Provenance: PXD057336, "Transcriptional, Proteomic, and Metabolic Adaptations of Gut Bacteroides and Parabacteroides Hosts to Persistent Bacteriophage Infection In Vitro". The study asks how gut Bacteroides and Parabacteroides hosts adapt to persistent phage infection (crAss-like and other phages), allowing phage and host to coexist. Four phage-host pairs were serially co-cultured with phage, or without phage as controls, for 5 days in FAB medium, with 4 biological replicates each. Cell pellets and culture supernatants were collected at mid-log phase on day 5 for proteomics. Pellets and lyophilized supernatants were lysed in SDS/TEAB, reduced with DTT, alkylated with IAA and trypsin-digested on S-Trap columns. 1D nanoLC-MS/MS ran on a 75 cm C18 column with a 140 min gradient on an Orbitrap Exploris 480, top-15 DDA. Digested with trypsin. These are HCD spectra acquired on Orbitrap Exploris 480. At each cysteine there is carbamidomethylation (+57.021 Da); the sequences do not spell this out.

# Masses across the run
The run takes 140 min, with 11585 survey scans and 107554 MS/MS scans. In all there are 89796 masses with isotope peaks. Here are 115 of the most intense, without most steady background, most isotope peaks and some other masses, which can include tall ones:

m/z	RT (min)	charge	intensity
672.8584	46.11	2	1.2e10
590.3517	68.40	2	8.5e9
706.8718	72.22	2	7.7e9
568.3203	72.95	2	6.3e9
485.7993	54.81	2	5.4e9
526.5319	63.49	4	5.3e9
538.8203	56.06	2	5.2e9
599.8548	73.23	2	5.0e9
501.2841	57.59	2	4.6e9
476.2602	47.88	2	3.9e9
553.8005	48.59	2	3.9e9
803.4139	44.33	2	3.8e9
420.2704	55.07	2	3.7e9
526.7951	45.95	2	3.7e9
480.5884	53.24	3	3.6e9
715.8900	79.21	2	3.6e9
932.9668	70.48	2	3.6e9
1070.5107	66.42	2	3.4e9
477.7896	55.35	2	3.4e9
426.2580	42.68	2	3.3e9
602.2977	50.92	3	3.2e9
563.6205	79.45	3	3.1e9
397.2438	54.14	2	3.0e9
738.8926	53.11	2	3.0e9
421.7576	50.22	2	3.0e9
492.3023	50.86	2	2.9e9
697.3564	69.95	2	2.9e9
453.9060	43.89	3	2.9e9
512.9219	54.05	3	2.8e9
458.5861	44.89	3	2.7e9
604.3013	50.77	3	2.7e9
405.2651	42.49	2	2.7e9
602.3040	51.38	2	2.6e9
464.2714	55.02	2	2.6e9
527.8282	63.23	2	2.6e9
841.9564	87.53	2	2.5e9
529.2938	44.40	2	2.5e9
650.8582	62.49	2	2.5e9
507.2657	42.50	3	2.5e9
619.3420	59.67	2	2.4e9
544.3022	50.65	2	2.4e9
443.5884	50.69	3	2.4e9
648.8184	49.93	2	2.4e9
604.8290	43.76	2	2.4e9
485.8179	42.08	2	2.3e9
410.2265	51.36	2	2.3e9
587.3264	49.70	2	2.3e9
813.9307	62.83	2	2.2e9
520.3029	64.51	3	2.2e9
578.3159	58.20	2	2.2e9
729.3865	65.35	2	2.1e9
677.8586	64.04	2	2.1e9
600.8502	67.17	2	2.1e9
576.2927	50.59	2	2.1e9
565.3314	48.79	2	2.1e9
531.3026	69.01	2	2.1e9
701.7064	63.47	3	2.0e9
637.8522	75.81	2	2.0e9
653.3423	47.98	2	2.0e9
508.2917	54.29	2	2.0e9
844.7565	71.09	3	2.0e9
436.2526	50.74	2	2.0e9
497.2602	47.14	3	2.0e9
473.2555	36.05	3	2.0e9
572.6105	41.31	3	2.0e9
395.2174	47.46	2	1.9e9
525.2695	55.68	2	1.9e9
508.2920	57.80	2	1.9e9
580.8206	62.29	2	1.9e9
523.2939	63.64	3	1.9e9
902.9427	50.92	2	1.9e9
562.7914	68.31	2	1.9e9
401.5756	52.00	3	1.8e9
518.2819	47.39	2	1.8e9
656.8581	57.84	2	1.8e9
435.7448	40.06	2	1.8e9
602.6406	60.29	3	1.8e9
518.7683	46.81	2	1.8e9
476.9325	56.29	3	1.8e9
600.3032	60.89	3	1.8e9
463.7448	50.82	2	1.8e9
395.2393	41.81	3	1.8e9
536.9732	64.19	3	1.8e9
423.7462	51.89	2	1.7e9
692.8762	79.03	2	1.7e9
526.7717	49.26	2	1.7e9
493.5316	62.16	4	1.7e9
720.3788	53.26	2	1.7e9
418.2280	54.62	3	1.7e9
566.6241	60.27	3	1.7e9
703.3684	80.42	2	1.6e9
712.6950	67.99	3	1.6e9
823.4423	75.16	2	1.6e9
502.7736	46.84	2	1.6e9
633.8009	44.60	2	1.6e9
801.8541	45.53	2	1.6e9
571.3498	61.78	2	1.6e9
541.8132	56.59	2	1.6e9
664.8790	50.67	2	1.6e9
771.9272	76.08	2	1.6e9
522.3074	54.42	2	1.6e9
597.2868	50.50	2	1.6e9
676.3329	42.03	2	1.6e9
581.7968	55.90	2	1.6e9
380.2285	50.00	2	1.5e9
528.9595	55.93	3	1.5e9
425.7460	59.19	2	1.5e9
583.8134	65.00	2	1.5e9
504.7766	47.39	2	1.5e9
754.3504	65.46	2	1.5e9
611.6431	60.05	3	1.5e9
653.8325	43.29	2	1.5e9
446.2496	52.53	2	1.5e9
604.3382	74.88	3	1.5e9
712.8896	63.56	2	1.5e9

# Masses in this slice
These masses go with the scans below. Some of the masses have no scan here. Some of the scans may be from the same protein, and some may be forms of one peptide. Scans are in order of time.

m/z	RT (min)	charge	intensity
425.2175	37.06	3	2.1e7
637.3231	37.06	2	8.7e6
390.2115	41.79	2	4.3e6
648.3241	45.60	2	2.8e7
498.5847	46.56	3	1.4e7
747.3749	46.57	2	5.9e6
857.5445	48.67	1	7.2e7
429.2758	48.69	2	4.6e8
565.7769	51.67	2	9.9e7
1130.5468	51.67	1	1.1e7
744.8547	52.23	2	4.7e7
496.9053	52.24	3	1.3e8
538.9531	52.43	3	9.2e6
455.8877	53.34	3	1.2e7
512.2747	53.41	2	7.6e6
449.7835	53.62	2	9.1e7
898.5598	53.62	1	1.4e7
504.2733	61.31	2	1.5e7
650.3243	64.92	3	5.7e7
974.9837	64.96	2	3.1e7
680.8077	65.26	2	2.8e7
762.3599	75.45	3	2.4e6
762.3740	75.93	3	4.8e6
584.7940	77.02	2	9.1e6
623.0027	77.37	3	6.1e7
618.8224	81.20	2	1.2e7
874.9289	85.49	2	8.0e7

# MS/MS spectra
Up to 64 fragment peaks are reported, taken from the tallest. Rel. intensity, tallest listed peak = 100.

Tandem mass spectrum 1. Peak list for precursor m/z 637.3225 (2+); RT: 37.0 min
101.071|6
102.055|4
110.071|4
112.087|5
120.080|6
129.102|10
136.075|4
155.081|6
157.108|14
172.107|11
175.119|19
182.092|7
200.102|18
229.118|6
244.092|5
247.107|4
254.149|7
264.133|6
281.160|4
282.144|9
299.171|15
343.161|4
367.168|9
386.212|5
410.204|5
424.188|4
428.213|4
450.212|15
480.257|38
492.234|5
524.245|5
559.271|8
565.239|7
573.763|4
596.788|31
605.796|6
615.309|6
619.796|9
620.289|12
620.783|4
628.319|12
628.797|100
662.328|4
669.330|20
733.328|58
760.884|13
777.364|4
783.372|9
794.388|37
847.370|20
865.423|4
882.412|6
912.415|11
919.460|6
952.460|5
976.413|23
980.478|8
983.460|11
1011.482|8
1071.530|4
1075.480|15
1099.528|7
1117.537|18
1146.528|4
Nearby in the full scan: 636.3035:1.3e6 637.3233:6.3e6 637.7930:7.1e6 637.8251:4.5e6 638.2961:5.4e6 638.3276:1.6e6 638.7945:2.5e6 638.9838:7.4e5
Assignments: y1 +R 175.119 | y4 +ASF 480.257 | y9 980.478 | y10 +H 1117.537 | y10++ 559.271 | b7 794.388 | b8 +A 865.423 | b9 +S 952.460 | b10 +F 1099.528 | y1-H2O 157.108 | b7-NH3 777.364 | a10 1071.530 | parent-H2O++ 628.319 | H immonium 110.071 | R-NH3 immonium 112.087 | F immonium 120.080
Sequence: RHGLNTDASFR, near certain
Protein: Phenylalanine--tRNA ligase beta subunit (pheT, A0A6N2S8Z9, Bacteroides intestinalis)
Further peaks fit a co-eluting peptide: QAVENPADGAM[Oxidation]R/2 at m/z 637.79, with b2 200.102 | b3 299.171 | b4 428.213 | y4 450.212 | y5 565.239 | y7 733.328 | y8 847.370 | y9 976.413 | y10 1075.480

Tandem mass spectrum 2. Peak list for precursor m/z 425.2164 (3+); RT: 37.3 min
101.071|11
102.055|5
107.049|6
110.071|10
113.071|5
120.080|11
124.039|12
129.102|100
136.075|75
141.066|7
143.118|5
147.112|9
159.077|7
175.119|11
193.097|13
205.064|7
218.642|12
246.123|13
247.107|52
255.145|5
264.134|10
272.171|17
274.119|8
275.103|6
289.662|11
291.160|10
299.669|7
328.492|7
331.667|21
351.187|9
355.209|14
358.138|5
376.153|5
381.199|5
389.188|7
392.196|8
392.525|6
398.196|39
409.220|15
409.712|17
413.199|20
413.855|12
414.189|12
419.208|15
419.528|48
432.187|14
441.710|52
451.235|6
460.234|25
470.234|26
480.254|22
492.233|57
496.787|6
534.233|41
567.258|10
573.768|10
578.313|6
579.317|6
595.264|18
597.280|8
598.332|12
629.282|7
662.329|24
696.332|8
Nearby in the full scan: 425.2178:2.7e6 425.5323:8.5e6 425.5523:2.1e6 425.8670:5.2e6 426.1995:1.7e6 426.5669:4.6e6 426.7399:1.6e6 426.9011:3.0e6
Assignments: y1 +R 175.119 | y3 +SF 409.220 | y4 +A 480.254 | y6 +TD 696.332 | b3 +RHG 351.187 | b5 +LN 578.313 | b5++ 289.662 | y3-NH3 392.196 | b6-NH3 662.329 | b6-NH3++ 331.667 | b7-NH3++ 389.188 | parent-H2O+++ 419.208 | H immonium 110.071 | F immonium 120.080
Sequence: RHGLNTDASFR, near certain
Protein: Phenylalanine--tRNA ligase beta subunit (pheT, A0A6N2S8Z9, Bacteroides intestinalis)

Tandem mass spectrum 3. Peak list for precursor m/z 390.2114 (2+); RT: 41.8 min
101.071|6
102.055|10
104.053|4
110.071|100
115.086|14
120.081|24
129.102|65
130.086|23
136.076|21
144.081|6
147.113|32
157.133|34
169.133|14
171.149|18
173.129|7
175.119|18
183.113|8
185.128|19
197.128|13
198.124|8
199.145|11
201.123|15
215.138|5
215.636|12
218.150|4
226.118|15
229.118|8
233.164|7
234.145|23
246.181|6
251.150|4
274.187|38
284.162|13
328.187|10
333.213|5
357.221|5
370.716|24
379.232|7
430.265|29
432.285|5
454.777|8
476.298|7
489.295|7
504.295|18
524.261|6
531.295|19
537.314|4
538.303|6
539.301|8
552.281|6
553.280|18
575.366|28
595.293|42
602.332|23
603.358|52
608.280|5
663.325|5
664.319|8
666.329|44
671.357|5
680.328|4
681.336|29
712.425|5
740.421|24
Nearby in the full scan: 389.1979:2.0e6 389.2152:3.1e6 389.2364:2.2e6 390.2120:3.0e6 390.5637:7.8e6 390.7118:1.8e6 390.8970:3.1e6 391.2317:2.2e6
Assignments: y1 +K 147.113 | y2 +V 246.181 | y4 +MM[Oxidation] 524.261 | y5 +A 595.293 | y6 +A 666.329 | b2 +LA 185.128 | y1-H2O 129.102 | y1-NH3 130.086 | y5-CH4SO 531.295 | y6-CH4SO 602.332 | a2 157.133 | M immonium 104.053
Sequence: LAAMM[Oxidation]VK, toss-up; LAAM[Oxidation]MVK, toss-up
The doubt is over which residue is modified.
Protein: Phenylalanine--tRNA ligase beta subunit (pheT, A0A6N2S8Z9, Bacteroides intestinalis)
Further peaks fit a co-eluting peptide: RISFVHPVSK/3 at m/z 390.56, with y2 234.145 | y3 333.213 | b3 357.221 | y4 430.265 | b4 504.295 | b5 603.358 | b6 740.421

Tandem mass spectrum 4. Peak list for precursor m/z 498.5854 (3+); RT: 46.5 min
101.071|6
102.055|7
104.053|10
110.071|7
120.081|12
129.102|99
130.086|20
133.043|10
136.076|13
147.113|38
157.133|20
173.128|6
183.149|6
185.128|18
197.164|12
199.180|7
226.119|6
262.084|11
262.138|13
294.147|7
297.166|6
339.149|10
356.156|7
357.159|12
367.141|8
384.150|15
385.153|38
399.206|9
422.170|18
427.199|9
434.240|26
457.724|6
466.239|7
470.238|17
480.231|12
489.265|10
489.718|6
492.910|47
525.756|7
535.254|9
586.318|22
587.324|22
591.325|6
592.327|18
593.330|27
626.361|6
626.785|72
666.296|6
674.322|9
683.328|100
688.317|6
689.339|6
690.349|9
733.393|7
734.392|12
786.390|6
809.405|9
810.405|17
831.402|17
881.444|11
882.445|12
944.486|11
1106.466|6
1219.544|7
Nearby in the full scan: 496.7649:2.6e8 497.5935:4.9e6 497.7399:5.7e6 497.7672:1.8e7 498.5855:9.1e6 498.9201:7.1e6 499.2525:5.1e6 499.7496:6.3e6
Assignments: y1 +K 147.113 | y2 +D 262.138 | y3 +C 422.170 | y4 +I 535.254 | y5 +M 666.296 | y8++ +RDL 525.756 | y10++ +SD 626.785 | y11++ +L 683.328 | b11++ 674.322 | y1-H2O 129.102 | y1-NH3 130.086 | parent-NH3+++ 492.910 | M immonium 104.053 | C(cam) immonium 133.043
Sequence: KLSDRDLMICDK, near certain
Protein: Phenylalanine--tRNA ligase beta subunit (pheT, A0A6N2S8Z9, Bacteroides intestinalis)

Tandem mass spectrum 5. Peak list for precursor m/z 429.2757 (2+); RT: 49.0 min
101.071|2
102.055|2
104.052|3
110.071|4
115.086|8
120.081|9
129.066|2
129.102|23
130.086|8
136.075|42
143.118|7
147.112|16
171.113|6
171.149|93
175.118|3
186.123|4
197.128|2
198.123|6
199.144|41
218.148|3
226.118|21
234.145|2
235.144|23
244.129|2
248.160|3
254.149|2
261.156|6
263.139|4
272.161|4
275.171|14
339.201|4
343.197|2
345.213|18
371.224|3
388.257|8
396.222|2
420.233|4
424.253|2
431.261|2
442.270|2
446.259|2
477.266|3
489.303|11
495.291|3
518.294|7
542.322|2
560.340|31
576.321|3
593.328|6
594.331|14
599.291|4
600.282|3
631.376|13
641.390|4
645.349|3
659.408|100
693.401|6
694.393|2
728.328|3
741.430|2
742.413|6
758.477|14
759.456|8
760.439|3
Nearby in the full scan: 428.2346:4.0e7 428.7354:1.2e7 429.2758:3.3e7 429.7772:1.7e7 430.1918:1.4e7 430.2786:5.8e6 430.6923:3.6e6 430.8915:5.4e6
Assignments: y1 +K 147.112 | y2 +A 218.148 | y3 +G 275.171 | y4 +L 388.257 | y5 +T 489.303 | y6 +A 560.340 | y7 +V 659.408 | y8 +V 758.477 | b2 +VV 199.144 | y1-H2O 129.102 | y1-NH3 130.086 | y4-NH3 371.224 | y6-NH3++ 272.161 | a2 171.149 | int. GA-CO 101.071 | int. GA 129.066 | int. VA-CO 143.118 | int. VA 171.113 | int. ATLG 343.197
Sequence: VVVATLGAK, near certain
Protein: Phenylalanine--tRNA ligase beta subunit (pheT, A0A6N2S8Z9, Bacteroides intestinalis)

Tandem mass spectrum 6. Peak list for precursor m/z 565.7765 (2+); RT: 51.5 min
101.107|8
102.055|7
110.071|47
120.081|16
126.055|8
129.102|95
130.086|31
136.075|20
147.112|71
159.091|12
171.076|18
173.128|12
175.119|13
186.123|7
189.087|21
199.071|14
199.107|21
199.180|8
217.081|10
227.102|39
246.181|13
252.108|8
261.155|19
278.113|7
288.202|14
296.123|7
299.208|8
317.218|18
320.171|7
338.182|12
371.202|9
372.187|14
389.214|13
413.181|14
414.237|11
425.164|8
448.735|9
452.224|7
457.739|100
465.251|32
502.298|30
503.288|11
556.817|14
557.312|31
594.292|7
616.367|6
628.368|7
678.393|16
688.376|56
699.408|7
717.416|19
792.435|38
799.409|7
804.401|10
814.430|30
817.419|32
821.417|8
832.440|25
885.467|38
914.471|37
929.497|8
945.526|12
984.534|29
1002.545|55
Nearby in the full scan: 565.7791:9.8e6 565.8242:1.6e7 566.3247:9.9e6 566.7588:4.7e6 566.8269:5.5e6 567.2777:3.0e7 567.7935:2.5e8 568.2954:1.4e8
Assignments: y1 +K 147.112 | y2 +N 261.155 | y3 +Q 389.214 | y4 +L 502.298 | y5 +W 688.376 | y6 +E 817.419 | y7 +P 914.471 | y7++ 457.739 | b2 +ES 217.081 | y1-H2O 129.102 | y1-NH3 130.086 | y3-H2O 371.202 | y3-NH3 372.187 | y6-H2O 799.409 | y7-H2O++ 448.735 | b2-H2O 199.071 | b3-H2O 296.123 | b4-H2O 425.164 | a1 102.055 | a2 189.087 | int. PEW 413.181 | K immonium 101.107 | W immonium 159.091
Sequence: ESPEWLQNK, near certain
Protein: Phenylalanine--tRNA ligase beta subunit (pheT, A0A6N2S8Z9, Bacteroides intestinalis)

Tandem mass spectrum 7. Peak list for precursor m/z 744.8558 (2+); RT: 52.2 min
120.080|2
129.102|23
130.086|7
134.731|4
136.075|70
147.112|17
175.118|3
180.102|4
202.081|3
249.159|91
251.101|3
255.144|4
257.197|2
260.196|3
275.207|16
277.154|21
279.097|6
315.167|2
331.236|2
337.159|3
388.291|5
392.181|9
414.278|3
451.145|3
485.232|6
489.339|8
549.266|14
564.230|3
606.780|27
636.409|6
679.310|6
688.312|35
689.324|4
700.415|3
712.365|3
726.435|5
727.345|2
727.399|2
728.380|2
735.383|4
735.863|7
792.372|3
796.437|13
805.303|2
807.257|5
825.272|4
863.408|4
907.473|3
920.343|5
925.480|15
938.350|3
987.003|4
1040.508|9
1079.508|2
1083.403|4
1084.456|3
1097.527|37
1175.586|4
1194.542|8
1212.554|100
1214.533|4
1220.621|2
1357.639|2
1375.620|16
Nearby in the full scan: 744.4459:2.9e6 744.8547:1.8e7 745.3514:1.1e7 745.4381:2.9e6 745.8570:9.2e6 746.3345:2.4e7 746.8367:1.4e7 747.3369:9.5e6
Assignments: y1 +K 147.112 | y2 +K 275.207 | y3 +I 388.291 | y4 +T 489.339 | y5 +F 636.409 | y6 +C 796.437 | y7 +E 925.480 | y8 +D 1040.508 | y9 +G 1097.527 | y9++ 549.266 | y10 +D 1212.554 | y10++ 606.780 | y11 +Y 1375.620 | y11++ 688.312 | b2 +LY 277.154 | b3 +D 392.181 | b5 +GD 564.230 | y1-H2O 129.102 | y1-NH3 130.086 | y2-H2O 257.197 | y7-H2O 907.473 | y9-H2O 1079.508 | y10-H2O 1194.542 | y11-H2O++ 679.310 | b9-H2O 1083.403 | a2 249.159 | int. YD-CO 251.101 | int. YD 279.097 | int. YDGD 451.145 | F immonium 120.080 | Y immonium 136.075
Sequence: LYDGDECFTIKK, near certain
Protein: Phenylalanine--tRNA ligase beta subunit (pheT, A0A6N2S8Z9, Bacteroides intestinalis)
Further peaks fit a co-eluting peptide: NSIAQIAPHYTM[Oxidation]K/2 at m/z 745.38, with b2 202.081 | b3 315.167 | y6 792.372 | y7 863.408 | y10 1175.586

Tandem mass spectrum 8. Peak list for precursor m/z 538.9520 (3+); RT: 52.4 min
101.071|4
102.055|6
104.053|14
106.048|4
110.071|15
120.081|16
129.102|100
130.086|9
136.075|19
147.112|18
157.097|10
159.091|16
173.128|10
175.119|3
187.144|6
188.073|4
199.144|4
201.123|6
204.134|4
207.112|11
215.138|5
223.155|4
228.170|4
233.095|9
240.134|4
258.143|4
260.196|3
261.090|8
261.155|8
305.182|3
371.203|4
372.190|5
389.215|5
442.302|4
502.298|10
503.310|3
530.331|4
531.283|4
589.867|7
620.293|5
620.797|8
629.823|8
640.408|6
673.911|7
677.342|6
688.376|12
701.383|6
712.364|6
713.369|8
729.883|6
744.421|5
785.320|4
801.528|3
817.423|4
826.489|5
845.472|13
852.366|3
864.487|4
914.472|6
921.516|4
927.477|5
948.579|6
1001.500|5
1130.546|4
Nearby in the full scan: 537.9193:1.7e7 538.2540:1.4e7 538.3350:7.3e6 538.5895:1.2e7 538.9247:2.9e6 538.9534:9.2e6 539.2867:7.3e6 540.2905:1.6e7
Relative to scan 6, this peptide measures about 484.30 Da heavier. Recurring here: scan 6's y1, y2, y3, y4, y5, y6 and y7. Shifted by that mass: that scan's b2 to 701.383 (b7 here).
Assignments: y1 +K 147.112 | y2 +N 261.155 | y3 +Q 389.215 | y4 +L 502.298 | y5 +W 688.376 | y6 +E 817.423 | y7 +P 914.472 | y8 +S 1001.500 | y9 +E 1130.546 | y10++ +K 629.823 | y12++ +TV 729.883 | b2 +GV 157.097 | b3 +T 258.143 | b7 701.383 | b9 +PE 927.477 | y1-NH3 130.086 | y3-H2O 371.203 | y3-NH3 372.190 | b3-H2O 240.134 | a2 129.102 | int. VT-CO 173.128 | int. VT 201.123 | int. VK 228.170 | Q immonium 101.071 | E immonium 102.055 | W immonium 159.091
Sequence: GVTVKESPEWLQNK, near certain
Protein: Phenylalanine--tRNA ligase beta subunit (pheT, A0A6N2S8Z9, Bacteroides intestinalis)

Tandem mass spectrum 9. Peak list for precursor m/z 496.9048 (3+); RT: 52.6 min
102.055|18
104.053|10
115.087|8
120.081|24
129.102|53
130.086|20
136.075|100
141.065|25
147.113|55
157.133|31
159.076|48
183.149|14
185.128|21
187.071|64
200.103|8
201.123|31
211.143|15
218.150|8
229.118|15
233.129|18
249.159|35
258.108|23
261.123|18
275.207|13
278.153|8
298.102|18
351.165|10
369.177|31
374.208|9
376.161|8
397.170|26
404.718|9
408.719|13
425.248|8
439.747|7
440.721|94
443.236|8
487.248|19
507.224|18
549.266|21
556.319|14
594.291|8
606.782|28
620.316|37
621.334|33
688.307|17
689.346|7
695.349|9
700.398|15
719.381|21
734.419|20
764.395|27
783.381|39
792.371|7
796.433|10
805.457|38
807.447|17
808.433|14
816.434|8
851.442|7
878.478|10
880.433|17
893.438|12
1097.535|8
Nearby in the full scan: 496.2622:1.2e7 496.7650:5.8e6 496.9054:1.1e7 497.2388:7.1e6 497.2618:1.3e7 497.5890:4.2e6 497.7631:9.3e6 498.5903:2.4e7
Same neutral mass as scan 7, in a different charge state and at about the same time. Shared peaks include scan 7's y1, y2, y6, y9, y9++, y10++ and y11++.
Assignments: y1 +K 147.113 | y2 +K 275.207 | y6 796.433 | y9 +GDE 1097.535 | y9++ 549.266 | y10++ +D 606.782 | y11++ +Y 688.307 | y1-H2O 129.102 | y1-NH3 130.086 | a2 249.159 | E immonium 102.055 | F immonium 120.081 | Y immonium 136.075
Sequence: LYDGDECFTIKK, near certain
Protein: Phenylalanine--tRNA ligase beta subunit (pheT, A0A6N2S8Z9, Bacteroides intestinalis)
Further peaks fit a co-eluting peptide: GEALNNFVK/2 at m/z 496.26, with b2 187.071 | b3 258.108 | y5 621.334 | y6 734.419 | y7 805.457

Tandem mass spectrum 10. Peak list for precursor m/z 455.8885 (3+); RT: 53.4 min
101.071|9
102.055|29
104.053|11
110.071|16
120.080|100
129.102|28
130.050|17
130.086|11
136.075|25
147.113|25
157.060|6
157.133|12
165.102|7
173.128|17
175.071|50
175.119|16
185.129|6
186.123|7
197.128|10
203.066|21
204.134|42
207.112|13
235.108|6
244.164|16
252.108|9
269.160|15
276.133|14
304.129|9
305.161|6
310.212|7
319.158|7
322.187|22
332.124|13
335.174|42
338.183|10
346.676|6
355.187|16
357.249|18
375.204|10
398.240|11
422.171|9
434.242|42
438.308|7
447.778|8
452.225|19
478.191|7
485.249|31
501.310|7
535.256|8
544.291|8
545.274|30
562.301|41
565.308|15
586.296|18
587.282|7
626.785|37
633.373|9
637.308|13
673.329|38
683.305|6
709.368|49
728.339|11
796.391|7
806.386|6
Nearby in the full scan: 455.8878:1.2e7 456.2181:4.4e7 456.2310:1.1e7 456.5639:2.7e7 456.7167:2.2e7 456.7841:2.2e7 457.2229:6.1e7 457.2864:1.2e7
Against scan 4, this peptide measures about 128.09 Da lighter. Recurring here: scan 4's y1, y3, y4 and y10++.
Assignments: y1 +K 147.113 | y3 +CD 422.171 | y4 +I 535.256 | y10++ 626.785 | b5 587.282 | y1-H2O 129.102 | y1-NH3 130.086 | a2 173.128 | M immonium 104.053
Sequence: LSDRDLMICDK, very likely
Protein: Phenylalanine--tRNA ligase beta subunit (pheT, A0A6N2S8Z9, Bacteroides intestinalis)
Further peaks fit a co-eluting peptide: DSFQVMGK/2 at m/z 456.22, with b2 203.066 | y2 204.134 | y3 335.174 | y4 434.242 | b4 478.191 | y5 562.301 | y6 709.368

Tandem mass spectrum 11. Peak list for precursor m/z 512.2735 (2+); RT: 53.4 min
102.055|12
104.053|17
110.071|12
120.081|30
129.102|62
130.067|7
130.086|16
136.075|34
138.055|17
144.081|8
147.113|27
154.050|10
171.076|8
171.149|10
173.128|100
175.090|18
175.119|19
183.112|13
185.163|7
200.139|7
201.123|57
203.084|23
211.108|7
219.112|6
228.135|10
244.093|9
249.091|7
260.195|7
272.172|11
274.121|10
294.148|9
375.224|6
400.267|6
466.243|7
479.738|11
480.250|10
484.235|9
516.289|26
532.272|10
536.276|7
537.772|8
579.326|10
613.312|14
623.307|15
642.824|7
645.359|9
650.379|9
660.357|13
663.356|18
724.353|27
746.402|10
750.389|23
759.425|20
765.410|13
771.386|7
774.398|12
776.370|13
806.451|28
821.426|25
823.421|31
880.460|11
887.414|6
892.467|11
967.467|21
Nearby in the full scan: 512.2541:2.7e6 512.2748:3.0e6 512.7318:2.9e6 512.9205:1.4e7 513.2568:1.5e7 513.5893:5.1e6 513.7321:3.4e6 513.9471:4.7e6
Assignments: y1 +K 147.113 | y2 +M[Oxidation] 294.148 | y4 +LE 536.276 | y5 +S 623.307 | y6 +T 724.353 | y7 +V 823.421 | b2 +SI 201.123 | y1-H2O 129.102 | y1-NH3 130.086 | y6-CH4SO 660.357 | y7-CH4SO 759.425 | b2-H2O 183.112 | a2 173.128 | E immonium 102.055 | M immonium 104.053
Sequence: SIVTSLEM[Oxidation]K, near certain
Protein: Phenylalanine--tRNA ligase beta subunit (pheT, A0A6N2S8Z9, Bacteroides intestinalis)
Further peaks fit a co-eluting peptide: MAASFGGGIGR/2 at m/z 512.26, with y1 175.119 | b2 203.084 | b3 274.121 | y6 516.289 | y7 663.356 | y8 750.389 | y9 821.426 | y10 892.467

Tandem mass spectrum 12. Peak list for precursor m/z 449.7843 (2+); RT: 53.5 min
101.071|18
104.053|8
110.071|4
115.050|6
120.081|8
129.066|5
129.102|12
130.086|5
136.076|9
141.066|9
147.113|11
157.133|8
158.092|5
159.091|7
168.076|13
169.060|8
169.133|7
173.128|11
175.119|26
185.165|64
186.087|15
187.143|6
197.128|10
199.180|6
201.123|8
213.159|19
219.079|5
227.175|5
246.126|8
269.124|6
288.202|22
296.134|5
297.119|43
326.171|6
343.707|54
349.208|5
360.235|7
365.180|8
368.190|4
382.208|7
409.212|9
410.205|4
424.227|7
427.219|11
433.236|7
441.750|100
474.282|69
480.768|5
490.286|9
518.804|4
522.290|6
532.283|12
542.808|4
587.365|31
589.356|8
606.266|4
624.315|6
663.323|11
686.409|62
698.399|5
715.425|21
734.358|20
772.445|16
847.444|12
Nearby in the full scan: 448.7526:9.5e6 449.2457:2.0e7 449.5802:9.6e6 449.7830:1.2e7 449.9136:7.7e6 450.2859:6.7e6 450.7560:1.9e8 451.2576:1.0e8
Assignments: y1 +K 147.113 | y4 +ETI 490.286 | y5 +V 589.356 | y6 +P 686.409 | y6++ 343.707 | b2 +VI 213.159 | y1-H2O 129.102 | y1-NH3 130.086 | a2 185.165 | int. PVE 326.171 | int. PVET 427.219
Sequence: VIPVETIK, very likely
Protein: Phenylalanine--tRNA ligase beta subunit (pheT, A0A6N2S8Z9, Bacteroides intestinalis)
Further peaks fit a co-eluting peptide: GGATVILAMGDGRK/3 at m/z 449.25, with b2 115.050 | b3 186.087 | y3 360.235 | y5 532.283 | y6 663.323 | y7 734.358 | y8 847.444

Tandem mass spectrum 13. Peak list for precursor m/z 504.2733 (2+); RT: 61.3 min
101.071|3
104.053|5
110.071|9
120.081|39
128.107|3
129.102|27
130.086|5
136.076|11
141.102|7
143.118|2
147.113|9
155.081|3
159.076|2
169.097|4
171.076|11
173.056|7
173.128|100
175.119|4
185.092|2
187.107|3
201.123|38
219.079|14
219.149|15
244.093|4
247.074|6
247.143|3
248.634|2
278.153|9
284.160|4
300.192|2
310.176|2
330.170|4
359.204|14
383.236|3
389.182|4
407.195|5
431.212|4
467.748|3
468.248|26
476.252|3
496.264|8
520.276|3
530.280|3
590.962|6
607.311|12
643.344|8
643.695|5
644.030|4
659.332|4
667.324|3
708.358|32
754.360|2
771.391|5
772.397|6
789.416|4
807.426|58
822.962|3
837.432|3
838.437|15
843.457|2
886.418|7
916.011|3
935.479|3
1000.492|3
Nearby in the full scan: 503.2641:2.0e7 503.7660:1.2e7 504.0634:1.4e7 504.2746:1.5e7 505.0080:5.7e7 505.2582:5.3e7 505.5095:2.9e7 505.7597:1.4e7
Relative to scan 11, this peptide measures about 16.00 Da lighter. Shared peaks include that scan's b2 and y1. Shifted by that mass: scan 11's y2 to 278.153, y4 to 520.276, y5 to 607.311, y6 to 708.358, y7 to 807.426.
Assignments: y1 +K 147.113 | y2 +M 278.153 | y3 +E 407.195 | y4 +L 520.276 | y5 +S 607.311 | y6 +T 708.358 | y7 +V 807.426 | b2 +SI 201.123 | b3 +V 300.192 | y1-H2O 129.102 | y1-NH3 130.086 | y3-H2O 389.182 | y7-H2O 789.416 | a2 173.128 | int. TSLE 431.212 | M immonium 104.053
Sequence: SIVTSLEMK, near certain
Protein: Phenylalanine--tRNA ligase beta subunit (pheT, A0A6N2S8Z9, Bacteroides intestinalis)
Further peaks fit a co-eluting peptide: FVGTGEKLDAIDQFHPSR/4 at m/z 505.01, with y1 175.119 | b2 247.143 | y3 359.204 | y4 496.264 | y6 771.391 | y7 886.418

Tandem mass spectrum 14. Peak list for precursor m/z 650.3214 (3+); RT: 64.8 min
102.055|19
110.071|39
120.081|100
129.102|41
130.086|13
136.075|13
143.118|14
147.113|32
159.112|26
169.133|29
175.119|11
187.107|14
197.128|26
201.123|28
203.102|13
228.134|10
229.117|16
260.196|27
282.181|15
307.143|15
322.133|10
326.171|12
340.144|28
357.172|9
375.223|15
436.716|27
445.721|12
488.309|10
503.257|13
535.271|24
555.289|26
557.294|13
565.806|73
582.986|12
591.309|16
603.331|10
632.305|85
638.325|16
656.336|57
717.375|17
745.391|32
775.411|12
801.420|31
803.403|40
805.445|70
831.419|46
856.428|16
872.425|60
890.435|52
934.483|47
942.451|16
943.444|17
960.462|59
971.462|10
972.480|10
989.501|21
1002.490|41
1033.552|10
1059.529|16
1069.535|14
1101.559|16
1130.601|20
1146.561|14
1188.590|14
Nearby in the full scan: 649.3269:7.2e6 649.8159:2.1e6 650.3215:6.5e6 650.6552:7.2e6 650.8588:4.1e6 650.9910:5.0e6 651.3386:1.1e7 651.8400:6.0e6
Assignments: y1 +K 147.113 | y2 +I 260.196 | y3 +D 375.223 | y4 +L 488.309 | y5 +D 603.331 | y6 +N 717.375 | y7 +N 831.419 | y8 +E 960.462 | y9 +V 1059.529 | y10 +S 1146.561 | b5 555.289 | b6 +T 656.336 | b7 +F 803.403 | b8 +S 890.435 | b8++ 445.721 | b9 +V 989.501 | y1-H2O 129.102 | y1-NH3 130.086 | y8-H2O 942.451 | y8-NH3 943.444 | b6-H2O 638.325 | b8-H2O 872.425 | b8-H2O++ 436.716 | b9-NH3 972.480 | a7 775.411 | int. SV-CO 159.112 | int. SV 187.107 | int. VE-CO 201.123 | int. VE 229.117 | E immonium 102.055 | F immonium 120.081
Sequence: RPSVDTFSVENNDLDIK, near certain
Protein: Phenylalanine--tRNA ligase beta subunit (pheT, A0A6N2S8Z9, Bacteroides intestinalis)

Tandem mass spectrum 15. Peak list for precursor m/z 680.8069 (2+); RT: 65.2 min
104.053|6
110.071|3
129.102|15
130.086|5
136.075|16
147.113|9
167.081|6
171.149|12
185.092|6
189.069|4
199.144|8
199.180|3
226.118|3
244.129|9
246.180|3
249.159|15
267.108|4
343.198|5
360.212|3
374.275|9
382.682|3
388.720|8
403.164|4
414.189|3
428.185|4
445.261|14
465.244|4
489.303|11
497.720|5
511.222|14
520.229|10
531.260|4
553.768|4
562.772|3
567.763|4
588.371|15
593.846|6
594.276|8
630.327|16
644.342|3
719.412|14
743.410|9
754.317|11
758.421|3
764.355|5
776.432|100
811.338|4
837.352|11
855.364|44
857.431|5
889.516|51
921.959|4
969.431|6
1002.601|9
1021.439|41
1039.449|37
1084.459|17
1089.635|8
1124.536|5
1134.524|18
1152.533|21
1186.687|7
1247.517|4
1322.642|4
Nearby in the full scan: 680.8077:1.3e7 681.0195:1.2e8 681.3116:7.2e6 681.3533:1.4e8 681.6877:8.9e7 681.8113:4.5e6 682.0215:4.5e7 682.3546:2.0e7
Against scan 7, the neutral mass is about 128.10 Da lighter. Recurring here: that scan's y1. Moved by the same mass: scan 7's y9 to 969.431 (y8 here), y10 to 1084.459 (y9 here), y11 to 1247.517 (y10 here).
Assignments: y1 +K 147.113 | y8 969.431 | y9 +D 1084.459 | y10 +Y 1247.517 | y1-H2O 129.102 | y1-NH3 130.086 | a2 249.159 | Y immonium 136.075
Sequence: LYDGDECFTIK, very likely
Protein: Phenylalanine--tRNA ligase beta subunit (pheT, A0A6N2S8Z9, Bacteroides intestinalis)
Further peaks fit a co-eluting peptide: VVEHECTPSILGMVDKVK/3 at m/z 681.02, with b2 199.144 | y2 246.180 | y3 374.275 | b4 465.244 | y4 489.303 | y5 588.371 | y6 719.412 | b6 754.317 | y7 776.432 | b7 855.364 | y8 889.516 | y9 1002.601 | b9 1039.449 | y10 1089.635 | b10 1152.533 | y11 1186.687 | b12 1322.642

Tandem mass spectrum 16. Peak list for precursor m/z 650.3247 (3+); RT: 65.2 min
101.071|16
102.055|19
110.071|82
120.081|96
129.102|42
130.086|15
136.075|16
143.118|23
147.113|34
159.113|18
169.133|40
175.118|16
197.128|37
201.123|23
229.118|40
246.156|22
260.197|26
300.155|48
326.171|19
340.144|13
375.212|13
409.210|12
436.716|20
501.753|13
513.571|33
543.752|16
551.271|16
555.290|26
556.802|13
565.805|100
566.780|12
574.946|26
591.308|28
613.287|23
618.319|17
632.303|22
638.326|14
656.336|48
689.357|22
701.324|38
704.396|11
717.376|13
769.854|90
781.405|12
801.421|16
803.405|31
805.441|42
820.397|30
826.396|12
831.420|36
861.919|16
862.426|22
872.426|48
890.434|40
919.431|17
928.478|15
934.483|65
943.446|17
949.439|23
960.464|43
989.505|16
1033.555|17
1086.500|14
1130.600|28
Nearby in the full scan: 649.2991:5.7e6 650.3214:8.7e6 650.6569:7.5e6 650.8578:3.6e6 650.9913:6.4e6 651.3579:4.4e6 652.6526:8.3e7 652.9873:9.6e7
Same precursor as scan 14 and at about the same time. Recurring here: that scan's b7, b8, b9, y1, y2, y6, y7 and y8.
Assignments: y1 +K 147.113 | y2 +I 260.197 | y6 717.376 | y7 +N 831.420 | y8 +E 960.464 | b5 555.290 | b6 +T 656.336 | b7 +F 803.405 | b8 +S 890.434 | b9 +V 989.505 | y1-H2O 129.102 | y1-NH3 130.086 | b6-H2O 638.326 | b8-H2O 872.426 | b8-H2O++ 436.716 | E immonium 102.055 | F immonium 120.081
Sequence: RPSVDTFSVENNDLDIK, near certain
Protein: Phenylalanine--tRNA ligase beta subunit (pheT, A0A6N2S8Z9, Bacteroides intestinalis)
Further peaks fit a co-eluting peptide: AVPVETIVETSR/2 at m/z 650.86, with y1 175.118 | y5 591.308 | y6 704.396 | y7 805.441 | y8 934.483 | y9 1033.555 | y10 1130.600

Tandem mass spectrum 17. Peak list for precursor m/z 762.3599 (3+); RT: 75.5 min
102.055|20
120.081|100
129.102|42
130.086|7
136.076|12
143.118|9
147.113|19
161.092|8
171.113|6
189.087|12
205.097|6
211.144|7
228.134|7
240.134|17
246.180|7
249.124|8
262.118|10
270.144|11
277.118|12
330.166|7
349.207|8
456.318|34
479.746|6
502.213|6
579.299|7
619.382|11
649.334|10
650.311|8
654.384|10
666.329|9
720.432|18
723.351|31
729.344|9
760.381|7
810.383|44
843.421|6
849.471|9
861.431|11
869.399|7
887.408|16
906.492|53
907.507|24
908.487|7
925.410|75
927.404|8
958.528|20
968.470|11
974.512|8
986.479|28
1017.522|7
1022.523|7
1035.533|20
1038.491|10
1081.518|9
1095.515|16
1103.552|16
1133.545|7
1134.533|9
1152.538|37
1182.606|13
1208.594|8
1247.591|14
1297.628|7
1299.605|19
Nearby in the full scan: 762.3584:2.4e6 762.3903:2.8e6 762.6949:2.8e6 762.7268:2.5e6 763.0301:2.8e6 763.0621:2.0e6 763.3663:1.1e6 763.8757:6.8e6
Assignments: y1 +K 147.113 | y3 +TT 349.207 | y5 +TE 579.299 | y6 +S 666.329 | y7 +G 723.351 | y8 +S 810.383 | y9 +D 925.410 | y10 +L 1038.491 | y11 +G 1095.515 | y12 +G 1152.538 | y13 +F 1299.605 | y13++ 650.311 | b8 887.408 | b9 +V 986.479 | b10 +F 1133.545 | b12 +GG 1247.591 | y1-H2O 129.102 | y1-NH3 130.086 | y12-H2O 1134.533 | b2-H2O 240.134 | b8-H2O 869.399 | b9-H2O 968.470 | b14-H2O++ 729.344 | a1 102.055 | int. GL-CO 143.118 | int. GL 171.113 | int. FG 205.097 | int. AGV 228.134 | int. FGG 262.118 | int. PMCI 502.213 | F immonium 120.081
Sequence: EKPMCIAGVFGGLDSGSTETTK, near certain
Protein: Phenylalanine--tRNA ligase beta subunit (pheT, A0A6N2S8Z9, Bacteroides intestinalis)
Further peaks fit a co-eluting peptide: STVNTKETIEFEGETYPLVK/3 at m/z 762.39, with b2 189.087 | y2 246.180 | y4 456.318 | y5 619.382 | y6 720.432 | b7 760.381 | y7 849.471 | b8 861.431 | y8 906.492 | b9 974.512 | y9 1035.533 | b10 1103.552 | y10 1182.606

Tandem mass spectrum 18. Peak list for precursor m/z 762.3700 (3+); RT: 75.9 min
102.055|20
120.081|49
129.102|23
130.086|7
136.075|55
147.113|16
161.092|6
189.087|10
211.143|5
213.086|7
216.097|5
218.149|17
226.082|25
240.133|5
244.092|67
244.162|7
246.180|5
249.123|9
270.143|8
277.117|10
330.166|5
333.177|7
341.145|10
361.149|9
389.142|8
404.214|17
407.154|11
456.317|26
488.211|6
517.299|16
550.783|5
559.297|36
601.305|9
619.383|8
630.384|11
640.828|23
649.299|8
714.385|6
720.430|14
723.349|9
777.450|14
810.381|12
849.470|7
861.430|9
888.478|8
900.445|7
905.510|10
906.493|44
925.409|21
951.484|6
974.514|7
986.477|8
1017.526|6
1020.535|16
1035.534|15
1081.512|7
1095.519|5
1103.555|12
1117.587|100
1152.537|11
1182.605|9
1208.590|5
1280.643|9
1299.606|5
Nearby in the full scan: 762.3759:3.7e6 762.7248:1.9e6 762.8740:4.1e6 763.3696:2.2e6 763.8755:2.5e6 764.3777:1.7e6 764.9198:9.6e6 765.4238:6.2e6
The same precursor as scan 17 and at about the same time. Recurring here: scan 17's b9, y1, y7, y8, y9, y11, y12 and y13.
Assignments: y1 +K 147.113 | y7 723.349 | y8 +S 810.381 | y9 +D 925.409 | y11 +GL 1095.519 | y12 +G 1152.537 | y13 +F 1299.606 | b9 986.477 | y1-H2O 129.102 | y1-NH3 130.086 | y6-NH3 649.299 | b2-H2O 240.133 | a1 102.055 | F immonium 120.081
Sequence: EKPMCIAGVFGGLDSGSTETTK, very likely
Protein: Phenylalanine--tRNA ligase beta subunit (pheT, A0A6N2S8Z9, Bacteroides intestinalis)
Further peaks fit a co-eluting peptide: ENYPDQFIIADAK/2 at m/z 762.37, with y2 218.149 | b2 244.092 | y3 333.177 | y4 404.214 | b3 407.154 | y5 517.299 | y6 630.384 | y7 777.450 | y8 905.510 | y9 1020.535 | y10 1117.587 | y11 1280.643

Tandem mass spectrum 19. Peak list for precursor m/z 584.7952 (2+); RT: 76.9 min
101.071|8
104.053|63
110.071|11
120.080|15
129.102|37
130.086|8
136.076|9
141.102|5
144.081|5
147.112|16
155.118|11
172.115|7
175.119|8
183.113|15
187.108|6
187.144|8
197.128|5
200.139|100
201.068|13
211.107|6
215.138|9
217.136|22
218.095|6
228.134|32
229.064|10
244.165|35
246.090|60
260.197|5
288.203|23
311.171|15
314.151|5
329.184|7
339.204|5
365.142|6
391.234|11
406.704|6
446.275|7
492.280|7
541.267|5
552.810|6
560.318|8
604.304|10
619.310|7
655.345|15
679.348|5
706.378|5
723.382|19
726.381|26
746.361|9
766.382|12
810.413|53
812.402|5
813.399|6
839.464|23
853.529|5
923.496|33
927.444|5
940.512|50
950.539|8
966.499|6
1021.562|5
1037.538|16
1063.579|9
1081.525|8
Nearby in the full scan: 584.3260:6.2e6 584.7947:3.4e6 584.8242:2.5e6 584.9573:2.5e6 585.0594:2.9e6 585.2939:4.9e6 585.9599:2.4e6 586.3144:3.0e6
Assignments: y1 +K 147.112 | y2 +L 260.197 | y3 +W 446.275 | y4 +N 560.318 | y5 +Y 723.382 | y6 +S 810.413 | y7 +I 923.496 | y8 +N 1037.538 | b2 +MN 246.090 | y1-H2O 129.102 | y1-NH3 130.086 | b2-NH3 229.064 | a2 218.095 | int. SYN 365.142 | M immonium 104.053 | Y immonium 136.076
Sequence: MNISYNWLK, near certain
Protein: Phenylalanine--tRNA ligase beta subunit (pheT, A0A6N2S8Z9, Bacteroides intestinalis)
Further peaks fit a co-eluting peptide: NLTLAYTFPK/2 at m/z 584.32, with b2 228.134 | y2 244.165 | b3 329.184 | y3 391.234 | y4 492.280 | y5 655.345 | y6 726.381 | y7 839.464 | y8 940.512

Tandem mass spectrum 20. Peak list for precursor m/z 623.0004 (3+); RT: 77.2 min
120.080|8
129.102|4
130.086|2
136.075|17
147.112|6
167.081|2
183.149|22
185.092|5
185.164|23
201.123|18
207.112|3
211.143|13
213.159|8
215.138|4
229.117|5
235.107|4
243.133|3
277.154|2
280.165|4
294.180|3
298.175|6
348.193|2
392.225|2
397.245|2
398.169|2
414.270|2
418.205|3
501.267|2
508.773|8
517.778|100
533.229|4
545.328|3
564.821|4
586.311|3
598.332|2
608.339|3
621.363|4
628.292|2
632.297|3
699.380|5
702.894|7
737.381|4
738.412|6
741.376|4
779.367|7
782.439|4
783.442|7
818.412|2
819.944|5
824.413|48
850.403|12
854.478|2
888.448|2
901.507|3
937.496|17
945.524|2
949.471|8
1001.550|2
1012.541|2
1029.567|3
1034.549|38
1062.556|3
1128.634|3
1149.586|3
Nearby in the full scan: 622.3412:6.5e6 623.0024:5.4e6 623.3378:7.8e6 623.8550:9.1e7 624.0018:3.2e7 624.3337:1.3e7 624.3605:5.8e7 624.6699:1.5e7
Assignments: y1 +K 147.112 | y5 545.328 | y8 +NNK 901.507 | y9 +Q 1029.567 | y10 +V 1128.634 | y10++ 564.821 | y11++ +L 621.363 | y12++ +Y 702.894 | y13++ +A 738.412 | y14++ +Y 819.944 | b2 +DL 229.117 | y1-H2O 129.102 | y1-NH3 130.086 | y9-NH3 1012.541 | b8-NH3 949.471 | a2 201.123 | Y immonium 136.075
Sequence: DLYAYLVQNNKPTSLK, near certain
Protein: Phenylalanine--tRNA ligase beta subunit (pheT, A0A6N2S8Z9, Bacteroides intestinalis)
Further peaks fit a co-eluting peptide: LVPLSESNIFK/2 at m/z 623.86, with b2 213.159 | y2 294.180 | y5 608.339 | y6 737.381 | y7 824.413 | y8 937.496 | y9 1034.549

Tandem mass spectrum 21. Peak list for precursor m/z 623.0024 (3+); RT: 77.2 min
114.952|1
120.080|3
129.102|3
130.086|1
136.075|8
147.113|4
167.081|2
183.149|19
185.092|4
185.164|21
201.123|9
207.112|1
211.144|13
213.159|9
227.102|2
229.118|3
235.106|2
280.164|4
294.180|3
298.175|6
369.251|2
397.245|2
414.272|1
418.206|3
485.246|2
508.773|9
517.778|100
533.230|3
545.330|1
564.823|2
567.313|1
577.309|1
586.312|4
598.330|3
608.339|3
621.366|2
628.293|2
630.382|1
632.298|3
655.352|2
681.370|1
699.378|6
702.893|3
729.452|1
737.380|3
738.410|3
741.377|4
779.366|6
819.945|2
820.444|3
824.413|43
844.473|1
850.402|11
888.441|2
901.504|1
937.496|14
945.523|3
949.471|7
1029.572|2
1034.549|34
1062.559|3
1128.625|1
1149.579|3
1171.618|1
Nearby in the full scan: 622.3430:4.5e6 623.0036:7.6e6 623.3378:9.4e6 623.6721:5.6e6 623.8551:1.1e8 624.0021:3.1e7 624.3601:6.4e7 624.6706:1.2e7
The same precursor as scan 20 and at about the same time. Recurring here: scan 20's y8, y9, y10, y10++, y11++, y12++, y13++ and y14++.
Assignments: y1 +K 147.113 | y5 545.330 | y8 +NNK 901.504 | y9 +Q 1029.572 | y10 +V 1128.625 | y10++ 564.823 | y11++ +L 621.366 | y12++ +Y 702.893 | y13++ +A 738.410 | y14++ +Y 819.945 | b2 +DL 229.118 | y1-H2O 129.102 | y1-NH3 130.086 | b8-NH3 949.471 | a2 201.123 | Y immonium 136.075 | y14++ iso1 820.444
Sequence: DLYAYLVQNNKPTSLK, very likely
Protein: Phenylalanine--tRNA ligase beta subunit (pheT, A0A6N2S8Z9, Bacteroides intestinalis)
Further peaks fit a co-eluting peptide: NRVDLTPETDVDAILAK/3 at m/z 624.00, with b4 485.246 | b5 598.330 | y6 630.382 | b6 699.378 | y7 729.452 | y8 844.473 | y9 945.523 | y11 1171.618

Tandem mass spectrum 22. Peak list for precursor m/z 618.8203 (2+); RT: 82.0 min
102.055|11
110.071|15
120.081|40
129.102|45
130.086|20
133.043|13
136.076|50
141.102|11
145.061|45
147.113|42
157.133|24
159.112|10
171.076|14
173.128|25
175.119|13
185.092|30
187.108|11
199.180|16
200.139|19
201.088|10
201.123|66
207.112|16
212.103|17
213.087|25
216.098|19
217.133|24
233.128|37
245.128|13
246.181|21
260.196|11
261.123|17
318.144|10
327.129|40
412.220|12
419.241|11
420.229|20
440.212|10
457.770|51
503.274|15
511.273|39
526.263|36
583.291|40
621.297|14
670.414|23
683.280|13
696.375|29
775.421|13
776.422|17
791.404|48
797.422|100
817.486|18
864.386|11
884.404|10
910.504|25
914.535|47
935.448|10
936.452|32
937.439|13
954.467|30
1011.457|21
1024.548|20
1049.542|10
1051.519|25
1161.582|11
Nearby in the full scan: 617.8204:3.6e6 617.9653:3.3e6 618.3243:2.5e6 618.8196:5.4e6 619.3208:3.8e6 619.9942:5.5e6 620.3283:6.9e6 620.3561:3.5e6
Assignments: y1 +K 147.113 | y2 +L 260.196 | y3 +C 420.229 | y4 +Y 583.291 | y5 +I 696.375 | y6 +T 797.422 | y7 +I 910.504 | y8 +N 1024.548 | b2 +DP 213.087 | b3 +N 327.129 | b4 +I 440.212 | y1-H2O 129.102 | y1-NH3 130.086 | a2 185.092 | a4 412.220 | C(cam) immonium 133.043 | Y immonium 136.076
Sequence: DPNITIYCLK, near certain
Protein: Phenylalanine--tRNA ligase beta subunit (pheT, A0A6N2S8Z9, Bacteroides intestinalis)

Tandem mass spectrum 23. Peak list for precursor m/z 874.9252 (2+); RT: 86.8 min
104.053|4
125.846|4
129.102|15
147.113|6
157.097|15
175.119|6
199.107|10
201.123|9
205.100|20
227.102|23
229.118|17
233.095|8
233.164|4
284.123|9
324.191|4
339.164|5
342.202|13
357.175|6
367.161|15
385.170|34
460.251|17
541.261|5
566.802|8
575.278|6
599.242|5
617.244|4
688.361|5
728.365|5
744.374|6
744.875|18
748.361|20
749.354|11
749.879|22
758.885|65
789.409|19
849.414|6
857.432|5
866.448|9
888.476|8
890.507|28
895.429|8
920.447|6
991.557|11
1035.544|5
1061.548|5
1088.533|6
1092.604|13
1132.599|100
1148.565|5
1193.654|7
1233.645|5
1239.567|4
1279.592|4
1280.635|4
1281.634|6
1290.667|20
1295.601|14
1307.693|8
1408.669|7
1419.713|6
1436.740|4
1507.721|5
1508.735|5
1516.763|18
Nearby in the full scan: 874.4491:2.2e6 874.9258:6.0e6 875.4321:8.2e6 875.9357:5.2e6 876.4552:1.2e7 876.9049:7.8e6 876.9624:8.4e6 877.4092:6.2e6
Assignments: y1 +R 175.119 | y4 +GVE 460.251 | y5 +D 575.278 | y6 +L 688.361 | y7 +T 789.409 | y8 +V 888.476 | y9 +F 1035.544 | y10 +P 1132.599 | y10++ 566.802 | y11 +T 1233.645 | y12 +G 1290.667 | y13 +E 1419.713 | y14 +P 1516.763 | y14++ 758.885 | b2 +TM 233.095 | y14-H2O++ 749.879 | b6-H2O 599.242 | a2 205.100 | int. GV-CO 129.102 | int. GV 157.097 | int. TP 199.107 | int. VT 201.123 | int. PE 227.102 | int. LD 229.118 | int. PEG 284.123 | int. PEGT 385.170 | M immonium 104.053
Sequence: TMPEGTPFVTLDGVER, near certain
Protein: Phenylalanine--tRNA ligase beta subunit (pheT, A0A6N2S8Z9, Bacteroides intestinalis)

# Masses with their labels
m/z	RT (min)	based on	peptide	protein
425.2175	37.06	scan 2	RHGLNTDASFR	pheT
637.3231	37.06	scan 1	RHGLNTDASFR	pheT
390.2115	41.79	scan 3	LAAMM[Oxidation]VK (site uncertain)	pheT
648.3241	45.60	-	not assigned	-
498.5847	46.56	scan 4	KLSDRDLMICDK	pheT
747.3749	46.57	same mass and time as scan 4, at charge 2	KLSDRDLMICDK	pheT
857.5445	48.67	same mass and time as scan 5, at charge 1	VVVATLGAK	pheT
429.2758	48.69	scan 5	VVVATLGAK	pheT
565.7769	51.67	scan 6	ESPEWLQNK	pheT
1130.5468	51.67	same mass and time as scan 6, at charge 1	ESPEWLQNK	pheT
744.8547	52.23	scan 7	LYDGDECFTIKK	pheT
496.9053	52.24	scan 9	LYDGDECFTIKK	pheT
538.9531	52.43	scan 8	GVTVKESPEWLQNK	pheT
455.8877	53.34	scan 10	LSDRDLMICDK	pheT
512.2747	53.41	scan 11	SIVTSLEM[Oxidation]K	pheT
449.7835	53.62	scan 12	VIPVETIK	pheT
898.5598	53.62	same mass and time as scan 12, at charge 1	VIPVETIK	pheT
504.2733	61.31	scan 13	SIVTSLEMK	pheT
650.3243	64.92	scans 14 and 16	RPSVDTFSVENNDLDIK	pheT
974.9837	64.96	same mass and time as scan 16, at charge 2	RPSVDTFSVENNDLDIK	pheT
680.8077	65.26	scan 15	LYDGDECFTIK	pheT
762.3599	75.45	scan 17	EKPMCIAGVFGGLDSGSTETTK	pheT
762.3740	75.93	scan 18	EKPMCIAGVFGGLDSGSTETTK	pheT
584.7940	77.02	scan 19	MNISYNWLK	pheT
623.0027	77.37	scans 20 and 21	DLYAYLVQNNKPTSLK	pheT
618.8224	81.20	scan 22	DPNITIYCLK	pheT
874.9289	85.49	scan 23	TMPEGTPFVTLDGVER	pheT

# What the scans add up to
- Scans 1, 2, 3, 4, 5, 6, 7, 8, 9, 10, 11, 12, 13, 14, 15, 16, 17, 18, 19, 20, 21, 22 and 23: 17 peptides of Phenylalanine--tRNA ligase beta subunit (pheT, A0A6N2S8Z9, Bacteroides intestinalis). These scans cover residues 1-9, 93-113, 185-217, 236-249, 293-342, 362-372, 378-394 and 432-448 of its 820 residues.